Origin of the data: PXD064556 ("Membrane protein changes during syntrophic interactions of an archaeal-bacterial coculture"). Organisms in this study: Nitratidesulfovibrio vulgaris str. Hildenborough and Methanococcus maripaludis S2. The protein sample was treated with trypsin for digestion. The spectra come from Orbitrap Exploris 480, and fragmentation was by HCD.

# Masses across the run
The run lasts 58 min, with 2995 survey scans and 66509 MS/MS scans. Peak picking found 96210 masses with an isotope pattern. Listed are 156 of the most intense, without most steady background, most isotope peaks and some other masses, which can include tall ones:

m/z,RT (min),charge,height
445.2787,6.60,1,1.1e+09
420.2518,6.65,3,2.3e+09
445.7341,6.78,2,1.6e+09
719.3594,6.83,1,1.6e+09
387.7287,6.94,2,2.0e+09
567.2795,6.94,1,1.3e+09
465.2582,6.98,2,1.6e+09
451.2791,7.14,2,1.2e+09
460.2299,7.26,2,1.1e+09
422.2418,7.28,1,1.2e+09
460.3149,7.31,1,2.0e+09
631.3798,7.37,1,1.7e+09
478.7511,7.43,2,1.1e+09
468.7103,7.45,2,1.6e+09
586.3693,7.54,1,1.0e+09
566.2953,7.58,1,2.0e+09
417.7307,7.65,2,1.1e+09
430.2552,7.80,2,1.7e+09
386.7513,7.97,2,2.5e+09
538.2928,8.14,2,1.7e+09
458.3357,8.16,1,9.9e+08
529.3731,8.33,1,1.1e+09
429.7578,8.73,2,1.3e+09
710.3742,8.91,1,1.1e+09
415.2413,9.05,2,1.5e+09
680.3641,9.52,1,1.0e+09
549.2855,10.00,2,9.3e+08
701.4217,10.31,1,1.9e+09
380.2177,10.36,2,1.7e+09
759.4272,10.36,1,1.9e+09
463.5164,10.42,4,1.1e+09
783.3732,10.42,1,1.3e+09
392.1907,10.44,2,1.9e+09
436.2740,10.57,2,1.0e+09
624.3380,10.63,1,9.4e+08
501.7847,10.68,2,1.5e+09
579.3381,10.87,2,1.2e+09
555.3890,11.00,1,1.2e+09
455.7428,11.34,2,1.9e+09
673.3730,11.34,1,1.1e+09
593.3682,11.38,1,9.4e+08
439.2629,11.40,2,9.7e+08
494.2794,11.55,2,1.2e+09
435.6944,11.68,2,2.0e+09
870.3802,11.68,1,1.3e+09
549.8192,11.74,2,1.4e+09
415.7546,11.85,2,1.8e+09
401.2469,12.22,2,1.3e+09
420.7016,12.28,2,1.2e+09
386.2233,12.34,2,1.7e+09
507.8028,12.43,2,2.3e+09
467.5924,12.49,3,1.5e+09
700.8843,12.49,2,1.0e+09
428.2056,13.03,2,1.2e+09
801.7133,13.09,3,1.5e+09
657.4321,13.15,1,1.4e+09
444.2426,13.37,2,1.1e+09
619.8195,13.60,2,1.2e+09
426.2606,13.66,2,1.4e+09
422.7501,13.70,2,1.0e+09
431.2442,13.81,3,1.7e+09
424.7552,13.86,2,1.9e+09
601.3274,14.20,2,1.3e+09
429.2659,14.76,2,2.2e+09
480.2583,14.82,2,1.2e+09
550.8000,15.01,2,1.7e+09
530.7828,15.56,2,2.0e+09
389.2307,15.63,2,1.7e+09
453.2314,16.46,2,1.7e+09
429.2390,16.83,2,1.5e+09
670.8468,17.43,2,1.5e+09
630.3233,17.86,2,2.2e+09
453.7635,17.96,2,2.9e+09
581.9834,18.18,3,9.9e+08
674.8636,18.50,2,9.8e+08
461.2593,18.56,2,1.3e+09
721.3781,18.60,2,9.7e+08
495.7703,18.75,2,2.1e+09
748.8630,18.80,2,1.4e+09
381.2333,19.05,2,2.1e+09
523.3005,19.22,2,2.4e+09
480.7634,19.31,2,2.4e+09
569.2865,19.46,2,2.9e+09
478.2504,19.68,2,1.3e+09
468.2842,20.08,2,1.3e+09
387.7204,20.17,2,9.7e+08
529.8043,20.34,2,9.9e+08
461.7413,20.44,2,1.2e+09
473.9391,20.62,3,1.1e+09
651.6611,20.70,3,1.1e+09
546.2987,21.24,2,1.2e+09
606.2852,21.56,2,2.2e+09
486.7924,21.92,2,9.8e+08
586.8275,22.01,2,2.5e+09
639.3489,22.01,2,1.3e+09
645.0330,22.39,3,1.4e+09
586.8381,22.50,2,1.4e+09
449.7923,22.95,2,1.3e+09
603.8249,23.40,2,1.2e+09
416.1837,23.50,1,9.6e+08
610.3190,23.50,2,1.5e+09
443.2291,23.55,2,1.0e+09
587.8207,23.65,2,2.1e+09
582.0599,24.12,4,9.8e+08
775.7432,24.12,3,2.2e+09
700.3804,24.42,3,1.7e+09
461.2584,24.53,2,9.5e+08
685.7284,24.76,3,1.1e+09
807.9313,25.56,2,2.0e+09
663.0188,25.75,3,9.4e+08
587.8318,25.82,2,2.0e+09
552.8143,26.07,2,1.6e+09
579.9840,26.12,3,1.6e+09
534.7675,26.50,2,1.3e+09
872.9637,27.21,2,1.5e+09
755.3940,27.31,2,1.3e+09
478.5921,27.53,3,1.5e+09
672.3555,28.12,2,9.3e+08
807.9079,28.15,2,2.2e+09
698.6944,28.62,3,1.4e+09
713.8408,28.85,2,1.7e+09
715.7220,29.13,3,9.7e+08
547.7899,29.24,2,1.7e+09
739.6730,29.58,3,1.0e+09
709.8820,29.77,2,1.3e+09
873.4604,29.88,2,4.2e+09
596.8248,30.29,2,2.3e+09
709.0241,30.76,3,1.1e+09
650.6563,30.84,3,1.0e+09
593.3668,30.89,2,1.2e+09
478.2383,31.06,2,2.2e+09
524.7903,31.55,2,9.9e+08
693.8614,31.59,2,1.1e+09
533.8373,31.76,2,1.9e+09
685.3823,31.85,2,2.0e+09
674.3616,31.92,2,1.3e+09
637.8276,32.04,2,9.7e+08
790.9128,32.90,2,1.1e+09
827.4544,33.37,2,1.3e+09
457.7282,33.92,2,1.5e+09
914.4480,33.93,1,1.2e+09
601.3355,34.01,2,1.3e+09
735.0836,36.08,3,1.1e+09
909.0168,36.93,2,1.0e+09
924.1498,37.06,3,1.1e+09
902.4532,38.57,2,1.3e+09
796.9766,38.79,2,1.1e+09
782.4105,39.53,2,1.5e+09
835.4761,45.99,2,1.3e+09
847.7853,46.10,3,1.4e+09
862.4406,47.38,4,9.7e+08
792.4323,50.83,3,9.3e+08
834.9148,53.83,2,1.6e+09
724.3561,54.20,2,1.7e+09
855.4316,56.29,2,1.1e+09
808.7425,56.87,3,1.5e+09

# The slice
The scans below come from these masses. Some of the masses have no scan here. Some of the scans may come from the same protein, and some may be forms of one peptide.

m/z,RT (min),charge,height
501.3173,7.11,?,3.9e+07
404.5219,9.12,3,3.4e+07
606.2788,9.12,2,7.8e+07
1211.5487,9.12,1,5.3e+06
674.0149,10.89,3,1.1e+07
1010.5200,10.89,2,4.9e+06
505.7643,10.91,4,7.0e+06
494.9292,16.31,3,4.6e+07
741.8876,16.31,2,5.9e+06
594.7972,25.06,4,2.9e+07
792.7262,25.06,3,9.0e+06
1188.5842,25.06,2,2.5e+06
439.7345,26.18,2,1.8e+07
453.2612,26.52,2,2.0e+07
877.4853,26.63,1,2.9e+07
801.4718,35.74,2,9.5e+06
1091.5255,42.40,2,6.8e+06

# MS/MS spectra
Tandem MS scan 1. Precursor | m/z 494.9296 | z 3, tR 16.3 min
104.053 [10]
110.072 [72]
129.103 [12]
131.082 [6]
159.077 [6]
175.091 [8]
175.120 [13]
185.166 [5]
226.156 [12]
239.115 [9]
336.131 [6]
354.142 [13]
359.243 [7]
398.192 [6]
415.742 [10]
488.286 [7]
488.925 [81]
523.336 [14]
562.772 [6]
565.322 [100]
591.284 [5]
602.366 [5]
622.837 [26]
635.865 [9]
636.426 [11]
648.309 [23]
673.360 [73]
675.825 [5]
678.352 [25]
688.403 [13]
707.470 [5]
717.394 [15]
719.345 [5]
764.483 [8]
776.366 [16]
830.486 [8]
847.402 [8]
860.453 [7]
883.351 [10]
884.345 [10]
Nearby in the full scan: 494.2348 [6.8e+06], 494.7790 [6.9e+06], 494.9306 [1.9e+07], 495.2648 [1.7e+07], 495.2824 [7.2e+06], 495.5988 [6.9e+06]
Ion assignments:
- immonium H, 110.072
- y1, 175.120
- b2, 239.115
- b3-H2O, 336.131
- b3, 354.142
- y3, 359.243
- b7++, 398.192
- y4, 488.286
- parent-H2O+++, 488.925
- b10++, 562.772
- y10++, 565.322
- y11++, 622.837
- y12++, 673.360
- y6, 688.403
- y8, 860.453
Candidates: {"HTDLRGDSLELAR": "almost certain, 99%"}

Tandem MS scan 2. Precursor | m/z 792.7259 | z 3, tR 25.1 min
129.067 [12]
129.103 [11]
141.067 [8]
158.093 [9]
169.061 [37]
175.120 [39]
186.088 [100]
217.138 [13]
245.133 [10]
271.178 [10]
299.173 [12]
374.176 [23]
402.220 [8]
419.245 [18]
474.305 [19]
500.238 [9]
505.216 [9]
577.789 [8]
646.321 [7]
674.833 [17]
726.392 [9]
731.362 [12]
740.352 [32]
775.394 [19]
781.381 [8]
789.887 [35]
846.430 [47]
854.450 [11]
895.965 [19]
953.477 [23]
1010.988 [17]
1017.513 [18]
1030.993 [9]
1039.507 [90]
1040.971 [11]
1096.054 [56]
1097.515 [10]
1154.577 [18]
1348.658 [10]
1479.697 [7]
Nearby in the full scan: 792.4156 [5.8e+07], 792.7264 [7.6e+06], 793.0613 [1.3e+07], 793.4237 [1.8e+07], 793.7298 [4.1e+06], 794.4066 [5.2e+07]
Ion assignments:
- a2, 158.093
- b2-NH3, 169.061
- y1, 175.120
- b2, 186.088
- a3, 271.178
- b3, 299.173
- y4, 474.305
- y9++, 577.789
- y10++, 646.321
- y11++, 674.833
- y6, 726.392
- y12++, 740.352
- b8-NH3, 781.381
- y13++, 789.887
- y14++, 846.430
- y7, 854.450
- y15++, 895.965
- y16++, 953.477
- y17++, 1010.988
- y8, 1017.513
- y18-NH3++, 1030.993
- y18++, 1039.507
- y19++, 1096.054
- y9, 1154.577
- y11, 1348.658
- y12, 1479.697
Candidates: {"GQLGDDVLVMGHHYQHDSVIR": "almost certain, 99%"}

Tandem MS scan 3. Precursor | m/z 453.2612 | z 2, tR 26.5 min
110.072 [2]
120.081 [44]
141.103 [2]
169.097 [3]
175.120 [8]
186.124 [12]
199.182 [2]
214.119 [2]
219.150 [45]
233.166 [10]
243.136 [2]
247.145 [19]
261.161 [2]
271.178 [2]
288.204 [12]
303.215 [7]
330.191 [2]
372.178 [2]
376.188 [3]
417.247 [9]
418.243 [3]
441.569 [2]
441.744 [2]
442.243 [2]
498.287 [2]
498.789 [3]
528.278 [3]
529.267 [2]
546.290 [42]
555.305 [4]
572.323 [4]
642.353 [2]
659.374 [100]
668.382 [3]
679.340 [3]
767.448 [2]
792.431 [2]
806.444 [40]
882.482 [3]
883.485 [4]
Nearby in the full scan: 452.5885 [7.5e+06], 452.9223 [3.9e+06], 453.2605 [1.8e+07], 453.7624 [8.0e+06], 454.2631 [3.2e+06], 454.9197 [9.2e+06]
Ion assignments:
- immonium F, 120.081
- y1, 175.120
- a2, 219.150
- int. FI-CO, 233.166
- int. IE, 243.136
- b2, 247.145
- int. FI, 261.161
- y2-NH3, 271.178
- y2, 288.204
- y5++, 330.191
- int. IEE, 372.178
- y3, 417.247
- y4-H2O, 528.278
- y4-NH3, 529.267
- y4, 546.290
- y5-NH3, 642.353
- y5, 659.374
- y6, 806.444
Candidates: {"VFIEELR": "almost certain, 99%"}

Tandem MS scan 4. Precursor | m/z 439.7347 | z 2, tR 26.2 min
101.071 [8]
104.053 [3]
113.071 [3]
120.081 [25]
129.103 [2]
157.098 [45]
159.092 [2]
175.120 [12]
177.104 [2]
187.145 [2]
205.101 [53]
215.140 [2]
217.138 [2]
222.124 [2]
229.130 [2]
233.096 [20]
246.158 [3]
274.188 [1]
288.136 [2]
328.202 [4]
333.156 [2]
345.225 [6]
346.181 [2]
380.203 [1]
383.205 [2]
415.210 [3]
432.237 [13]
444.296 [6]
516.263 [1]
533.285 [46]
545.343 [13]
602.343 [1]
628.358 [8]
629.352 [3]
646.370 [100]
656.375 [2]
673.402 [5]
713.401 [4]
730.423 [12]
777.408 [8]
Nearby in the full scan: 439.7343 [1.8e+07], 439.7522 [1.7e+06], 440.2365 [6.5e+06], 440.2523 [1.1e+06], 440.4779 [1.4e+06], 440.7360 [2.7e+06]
Ion assignments:
- immonium M, 104.053
- immonium W, 159.092
- y1, 175.120
- int. LT-CO, 187.145
- a2, 205.101
- int. LT, 215.140
- y2-NH3, 229.130
- b2, 233.096
- y2, 246.158
- int. TW, 288.136
- b3, 346.181
- y6-H2O++, 380.203
- y3-NH3, 415.210
- y3, 432.237
- y4-NH3, 516.263
- y4, 533.285
- y5-H2O, 628.358
- y5, 646.370
- y6, 777.408
Candidates: {"TMLTWAR": "almost certain, 99%"}

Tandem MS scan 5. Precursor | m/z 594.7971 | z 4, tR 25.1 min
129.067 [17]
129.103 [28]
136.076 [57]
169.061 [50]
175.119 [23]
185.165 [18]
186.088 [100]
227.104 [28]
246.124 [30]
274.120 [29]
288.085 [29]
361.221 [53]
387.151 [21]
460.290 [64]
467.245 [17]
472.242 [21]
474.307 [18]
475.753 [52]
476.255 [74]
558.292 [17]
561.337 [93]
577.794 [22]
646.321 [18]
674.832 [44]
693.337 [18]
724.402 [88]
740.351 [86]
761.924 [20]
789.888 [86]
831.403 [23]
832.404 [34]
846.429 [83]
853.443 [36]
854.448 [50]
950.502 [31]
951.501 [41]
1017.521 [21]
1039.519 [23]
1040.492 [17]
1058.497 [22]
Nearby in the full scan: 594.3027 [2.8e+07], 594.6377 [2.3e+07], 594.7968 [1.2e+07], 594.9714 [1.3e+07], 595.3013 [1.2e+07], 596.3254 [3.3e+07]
Same neutral mass as scan 2, at another charge and at about the same time. Shared peaks include scan 2's y7, y8, y9++, y10++, y11++, y12++, y13++ and y14++.
Ion assignments:
- immonium Y, 136.076
- b2-NH3, 169.061
- y1, 175.119
- b2, 186.088
- int. GDD, 288.085
- int. GDDV, 387.151
- y4, 474.307
- y9++, 577.794
- y10++, 646.321
- y11++, 674.832
- y18+++, 693.337
- y12++, 740.351
- y13++, 789.888
- y14++, 846.429
- y7, 854.448
- y8, 1017.521
Candidates: {"GQLGDDVLVMGHHYQHDSVIR": "almost certain, 99%"}
Likely also present: SWKDLNSPEYTVVSR/3 at m/z 594.30, with b2 274.120, y3 361.221, y4 460.290, y5 561.337, y6 724.402, b7 831.403, y7 853.443, y8 950.502

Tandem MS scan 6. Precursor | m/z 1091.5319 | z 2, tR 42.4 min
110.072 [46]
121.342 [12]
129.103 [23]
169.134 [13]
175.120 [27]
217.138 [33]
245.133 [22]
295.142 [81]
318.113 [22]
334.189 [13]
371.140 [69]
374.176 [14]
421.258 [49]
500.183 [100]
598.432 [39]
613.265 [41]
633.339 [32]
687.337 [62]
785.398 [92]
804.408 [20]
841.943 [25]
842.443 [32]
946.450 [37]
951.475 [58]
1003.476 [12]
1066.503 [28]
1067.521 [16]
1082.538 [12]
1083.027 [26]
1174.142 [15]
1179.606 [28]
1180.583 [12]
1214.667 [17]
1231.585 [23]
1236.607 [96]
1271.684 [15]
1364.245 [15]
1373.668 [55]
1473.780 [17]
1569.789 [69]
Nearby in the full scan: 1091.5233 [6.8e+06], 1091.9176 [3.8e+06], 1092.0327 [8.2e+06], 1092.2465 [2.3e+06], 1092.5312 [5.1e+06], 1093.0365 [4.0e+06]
Ion assignments:
- immonium H, 110.072
- y1, 175.120
- int. GME, 318.113
- int. PVH, 334.189
- b4, 371.140
- int. MEL, 374.176
- y3, 421.258
- b5, 500.183
- b6, 613.265
- y5, 633.339
- y12++, 687.337
- y14++, 785.398
- y7, 804.408
- y15++, 841.943
- y15++ isotope, 842.443
- b9, 946.450
- y8, 951.475
- b10, 1003.476
- y9, 1066.503
- b12, 1231.585
- y11, 1236.607
- y12, 1373.668
- y14, 1569.789
Candidates: {"[-17.0265]-QAGMELPVHGLDFGNPDFVR": "almost certain, 99%"}

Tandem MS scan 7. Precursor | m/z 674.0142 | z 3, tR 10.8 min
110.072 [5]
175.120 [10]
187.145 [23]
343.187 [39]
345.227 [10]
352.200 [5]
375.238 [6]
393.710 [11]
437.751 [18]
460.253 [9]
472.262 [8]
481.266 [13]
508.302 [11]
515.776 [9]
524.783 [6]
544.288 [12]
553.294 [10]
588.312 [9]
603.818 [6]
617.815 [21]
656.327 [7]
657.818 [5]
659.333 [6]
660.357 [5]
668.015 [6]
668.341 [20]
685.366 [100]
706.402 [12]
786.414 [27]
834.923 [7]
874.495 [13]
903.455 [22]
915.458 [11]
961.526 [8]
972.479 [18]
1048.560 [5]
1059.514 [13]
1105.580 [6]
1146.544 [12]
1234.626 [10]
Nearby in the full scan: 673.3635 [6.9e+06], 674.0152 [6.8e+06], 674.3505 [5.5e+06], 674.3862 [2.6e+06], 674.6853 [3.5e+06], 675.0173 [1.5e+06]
Ion assignments:
- immonium H, 110.072
- y1, 175.120
- a2, 187.145
- y6++, 343.187
- y3, 345.227
- b3, 352.200
- y7++, 393.710
- b8++, 437.751
- y4, 460.253
- b9-H2O++, 472.262
- b9++, 481.266
- b4, 508.302
- b10-H2O++, 515.776
- b10++, 524.783
- b11-H2O++, 544.288
- b11++, 553.294
- y5, 588.312
- b12++, 617.815
- y13++, 657.818
- b13-H2O++, 659.333
- parent-H2O+++, 668.015
- b13++, 668.341
- y6, 685.366
- b6, 706.402
- y7, 786.414
- y16++, 834.923
- b8, 874.495
- y17++, 903.455
- y8, 915.458
- b9, 961.526
- y9, 972.479
- b10, 1048.560
- y10, 1059.514
- b11, 1105.580
- y11, 1146.544
- b12, 1234.626
Candidates: {"TLHRPTPASSGETPQDVAR": "almost certain, 99%"}

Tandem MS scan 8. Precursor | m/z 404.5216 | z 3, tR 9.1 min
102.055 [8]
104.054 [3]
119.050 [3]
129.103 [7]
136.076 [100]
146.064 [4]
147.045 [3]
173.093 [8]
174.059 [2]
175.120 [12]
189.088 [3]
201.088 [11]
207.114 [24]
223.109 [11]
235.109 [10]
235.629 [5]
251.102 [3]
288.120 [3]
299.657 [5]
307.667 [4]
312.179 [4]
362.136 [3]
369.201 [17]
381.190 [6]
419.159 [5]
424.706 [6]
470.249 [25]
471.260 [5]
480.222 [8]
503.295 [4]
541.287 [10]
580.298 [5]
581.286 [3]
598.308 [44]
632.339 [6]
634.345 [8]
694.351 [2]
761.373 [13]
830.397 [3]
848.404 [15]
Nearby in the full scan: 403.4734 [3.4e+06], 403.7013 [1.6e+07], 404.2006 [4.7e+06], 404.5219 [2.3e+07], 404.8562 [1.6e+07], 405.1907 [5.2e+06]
Ion assignments:
- immonium E, 102.055
- immonium Y, 136.076
- int. AT, 173.093
- y1, 175.120
- int. AE, 201.088
- a2, 207.114
- int. SY-CO, 223.109
- b2, 235.109
- y4++, 235.629
- int. SY, 251.102
- int. AES, 288.120
- y6++, 299.657
- y2, 312.179
- y3, 369.201
- y7++, 381.190
- y8++, 424.706
- y4, 470.249
- y9-H2O++, 480.222
- y5, 541.287
- y6-H2O, 580.298
- y6-NH3, 581.286
- y6, 598.308
- y7, 761.373
- y8-H2O, 830.397
- y8, 848.404
Candidates: {"YAESYGATGHR": "almost certain, 99%"}

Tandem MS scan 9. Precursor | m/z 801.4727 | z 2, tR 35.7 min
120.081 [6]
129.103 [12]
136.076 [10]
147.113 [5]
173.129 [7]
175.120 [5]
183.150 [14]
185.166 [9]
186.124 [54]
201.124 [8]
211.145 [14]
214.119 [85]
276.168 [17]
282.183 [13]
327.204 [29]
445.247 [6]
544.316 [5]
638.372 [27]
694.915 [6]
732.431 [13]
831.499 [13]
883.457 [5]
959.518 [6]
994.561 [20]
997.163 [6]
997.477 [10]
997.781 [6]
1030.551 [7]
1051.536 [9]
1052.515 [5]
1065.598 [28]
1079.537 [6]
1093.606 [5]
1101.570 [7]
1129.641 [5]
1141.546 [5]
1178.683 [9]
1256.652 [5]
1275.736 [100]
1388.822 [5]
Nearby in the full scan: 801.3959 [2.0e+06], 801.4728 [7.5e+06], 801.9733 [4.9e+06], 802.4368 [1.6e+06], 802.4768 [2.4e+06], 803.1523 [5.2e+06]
Ion assignments:
- y1-H2O, 129.103
- immonium Y, 136.076
- y1, 147.113
- int. SL-CO, 173.129
- int. IP-CO, 183.150
- a2, 186.124
- int. SL, 201.124
- int. IP, 211.145
- b2, 214.119
- int. PLA, 282.183
- b3, 327.204
- int. PLAY, 445.247
- int. PLAYV, 544.316
- y12++, 638.372
- y13++, 694.915
- y7, 732.431
- y8, 831.499
- y9, 994.561
- y10, 1065.598
- y11, 1178.683
- y12, 1275.736
- y13, 1388.822
Candidates: {"NVIPLAYVNTSLAVK": "almost certain, 99%"}

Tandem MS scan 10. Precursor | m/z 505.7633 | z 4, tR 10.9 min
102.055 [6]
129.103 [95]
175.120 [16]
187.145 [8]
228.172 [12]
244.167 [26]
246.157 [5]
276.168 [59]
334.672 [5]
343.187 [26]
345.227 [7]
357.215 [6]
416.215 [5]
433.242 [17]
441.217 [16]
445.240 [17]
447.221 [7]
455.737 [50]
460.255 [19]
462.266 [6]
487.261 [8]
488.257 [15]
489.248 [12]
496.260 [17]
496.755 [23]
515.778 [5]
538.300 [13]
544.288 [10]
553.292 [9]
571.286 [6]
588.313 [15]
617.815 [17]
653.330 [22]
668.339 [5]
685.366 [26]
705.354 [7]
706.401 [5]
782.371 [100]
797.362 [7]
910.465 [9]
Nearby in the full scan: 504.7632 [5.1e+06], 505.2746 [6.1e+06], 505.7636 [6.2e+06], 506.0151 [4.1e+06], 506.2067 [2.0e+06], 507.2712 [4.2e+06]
Same neutral mass as scan 7, at another charge and at about the same time. The peaks in common include scan 7's b12++, b13++, y1, y3, y4, y5, y6 and y6++.
Ion assignments:
- immonium E, 102.055
- y1, 175.120
- a2, 187.145
- y2, 246.157
- y6-NH3++, 334.672
- y6++, 343.187
- y3, 345.227
- y4, 460.255
- b10-H2O++, 515.778
- b11-H2O++, 544.288
- b11++, 553.292
- y5-NH3, 571.286
- y5, 588.313
- b12++, 617.815
- b13++, 668.339
- y6, 685.366
- b6, 706.401
Candidates: {"TLHRPTPASSGETPQDVAR": "almost certain, 99%"}

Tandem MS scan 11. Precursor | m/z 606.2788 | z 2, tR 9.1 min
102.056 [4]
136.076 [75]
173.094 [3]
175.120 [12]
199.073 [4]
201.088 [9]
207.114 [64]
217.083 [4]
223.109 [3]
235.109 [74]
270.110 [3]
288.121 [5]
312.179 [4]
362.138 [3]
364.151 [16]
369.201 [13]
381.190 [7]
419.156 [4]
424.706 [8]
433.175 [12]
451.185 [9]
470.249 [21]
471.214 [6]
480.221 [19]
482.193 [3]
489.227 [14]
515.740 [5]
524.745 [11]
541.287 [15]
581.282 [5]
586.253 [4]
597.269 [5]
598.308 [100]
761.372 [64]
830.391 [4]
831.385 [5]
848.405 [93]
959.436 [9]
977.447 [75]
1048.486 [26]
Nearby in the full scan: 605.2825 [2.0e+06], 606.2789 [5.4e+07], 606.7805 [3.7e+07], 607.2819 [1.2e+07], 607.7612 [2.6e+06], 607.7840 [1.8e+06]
Same neutral mass as scan 8, at another charge and at about the same time. Recurring here: that scan's y3, y4, y5, y6, y7, y7++, y8 and y8++.
Ion assignments:
- immonium E, 102.056
- immonium Y, 136.076
- int. AT, 173.094
- y1, 175.120
- int. ES-H2O, 199.073
- int. AE, 201.088
- a2, 207.114
- int. ES, 217.083
- b2, 235.109
- int. AES-H2O, 270.110
- int. AES, 288.121
- y2, 312.179
- b3, 364.151
- y3, 369.201
- y7++, 381.190
- y8++, 424.706
- b4-H2O, 433.175
- b4, 451.185
- y4, 470.249
- y9-H2O++, 480.221
- y9++, 489.227
- y10-H2O++, 515.740
- y10++, 524.745
- y5, 541.287
- y6-NH3, 581.282
- parent-H2O++, 597.269
- y6, 598.308
- y7, 761.372
- y8-H2O, 830.391
- y8-NH3, 831.385
- y8, 848.405
- y9-H2O, 959.436
- y9, 977.447
- y10, 1048.486
Candidates: {"YAESYGATGHR": "almost certain, 99%"}

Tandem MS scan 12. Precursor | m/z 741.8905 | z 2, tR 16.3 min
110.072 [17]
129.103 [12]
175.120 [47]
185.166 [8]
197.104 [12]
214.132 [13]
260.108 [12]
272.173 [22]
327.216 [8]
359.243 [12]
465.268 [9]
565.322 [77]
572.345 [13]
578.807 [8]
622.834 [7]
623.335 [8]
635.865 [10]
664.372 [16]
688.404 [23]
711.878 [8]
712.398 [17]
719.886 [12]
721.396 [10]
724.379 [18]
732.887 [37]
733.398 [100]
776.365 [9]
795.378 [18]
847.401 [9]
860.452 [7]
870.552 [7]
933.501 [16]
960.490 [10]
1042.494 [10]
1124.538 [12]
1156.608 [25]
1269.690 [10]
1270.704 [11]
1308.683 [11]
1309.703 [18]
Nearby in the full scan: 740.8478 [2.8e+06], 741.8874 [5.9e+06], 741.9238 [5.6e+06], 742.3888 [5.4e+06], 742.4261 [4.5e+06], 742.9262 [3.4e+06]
The same neutral mass as scan 1, in a different charge state and at about the same time. The peaks in common include scan 1's y1, y3, y6, y8, y10++ and y11++.
Ion assignments:
- immonium H, 110.072
- y1, 175.120
- int. LRG, 327.216
- y3, 359.243
- y10++, 565.322
- y11++, 622.834
- b5, 623.335
- y6, 688.404
- parent-H2O++, 732.887
- b7, 795.378
- y8, 860.452
- b10, 1124.538
Candidates: {"HTDLRGDSLELAR": "almost certain, 99%"}

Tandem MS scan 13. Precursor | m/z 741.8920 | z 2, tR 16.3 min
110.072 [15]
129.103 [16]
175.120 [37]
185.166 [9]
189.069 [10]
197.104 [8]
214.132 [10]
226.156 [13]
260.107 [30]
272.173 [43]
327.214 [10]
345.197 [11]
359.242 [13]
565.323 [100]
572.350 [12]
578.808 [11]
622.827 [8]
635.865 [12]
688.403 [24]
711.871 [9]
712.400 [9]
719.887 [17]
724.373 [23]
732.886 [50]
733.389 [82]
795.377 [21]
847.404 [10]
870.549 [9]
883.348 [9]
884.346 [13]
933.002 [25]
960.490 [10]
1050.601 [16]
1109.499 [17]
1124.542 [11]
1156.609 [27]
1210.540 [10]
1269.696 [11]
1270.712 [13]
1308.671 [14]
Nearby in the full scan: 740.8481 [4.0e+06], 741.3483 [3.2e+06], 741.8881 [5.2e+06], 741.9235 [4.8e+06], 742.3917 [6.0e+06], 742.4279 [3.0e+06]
Same neutral mass as scan 1, in a different charge state and at about the same time. The peaks in common include that scan's y1, y3, y6 and y10++.
Ion assignments:
- immonium H, 110.072
- y1, 175.120
- int. LRG, 327.214
- y3, 359.242
- y10++, 565.323
- y6, 688.403
- parent-H2O++, 732.886
- parent-H2O++ isotope, 733.389
- b7, 795.377
- b10, 1124.542
- b12, 1308.671
Candidates: {"HTDLRGDSLELAR": "highly likely, 90%"}

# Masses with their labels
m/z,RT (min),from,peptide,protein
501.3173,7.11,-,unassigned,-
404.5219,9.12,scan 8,YAESYGATGHR,Thiamine pyrophosphate-requiring enzyme (Q725Y1)
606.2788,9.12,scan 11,YAESYGATGHR,Thiamine pyrophosphate-requiring enzyme (Q725Y1)
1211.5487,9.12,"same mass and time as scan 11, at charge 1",YAESYGATGHR,Thiamine pyrophosphate-requiring enzyme (Q725Y1)
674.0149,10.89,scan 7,TLHRPTPASSGETPQDVAR,nadA
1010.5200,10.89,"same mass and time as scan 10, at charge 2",TLHRPTPASSGETPQDVAR,nadA
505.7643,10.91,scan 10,TLHRPTPASSGETPQDVAR,nadA
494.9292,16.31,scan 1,HTDLRGDSLELAR,nadA
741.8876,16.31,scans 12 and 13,HTDLRGDSLELAR,nadA
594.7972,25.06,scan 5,GQLGDDVLVMGHHYQHDSVIR,nadA
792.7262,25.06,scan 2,GQLGDDVLVMGHHYQHDSVIR,nadA
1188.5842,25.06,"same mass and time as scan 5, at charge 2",GQLGDDVLVMGHHYQHDSVIR,nadA
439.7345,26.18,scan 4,TMLTWAR,nadA
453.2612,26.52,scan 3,VFIEELR,Thiamine pyrophosphate-requiring enzyme (Q725Y1)
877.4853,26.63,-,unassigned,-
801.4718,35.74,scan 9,NVIPLAYVNTSLAVK,nadA
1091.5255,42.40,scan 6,[-17.0265]-QAGMELPVHGLDFGNPDFVR,Thiamine pyrophosphate-requiring enzyme (Q725Y1)

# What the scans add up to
- Scans 1, 2, 4, 5, 7, 9, 10, 12 and 13: 5 peptides of quinolinate synthase (nadA, Q72B30, Nitratidesulfovibrio vulgaris). These scans cover residues 2-20, 27-60, 125-139 and 157-163 of its 358 residues.
- Scans 3, 6, 8 and 11: 3 peptides of Thiamine pyrophosphate-requiring enzyme (DVU_3293, Q725Y1, Nitratidesulfovibrio vulgaris). These scans cover residues 470-500 and 535-541 of its 547 residues.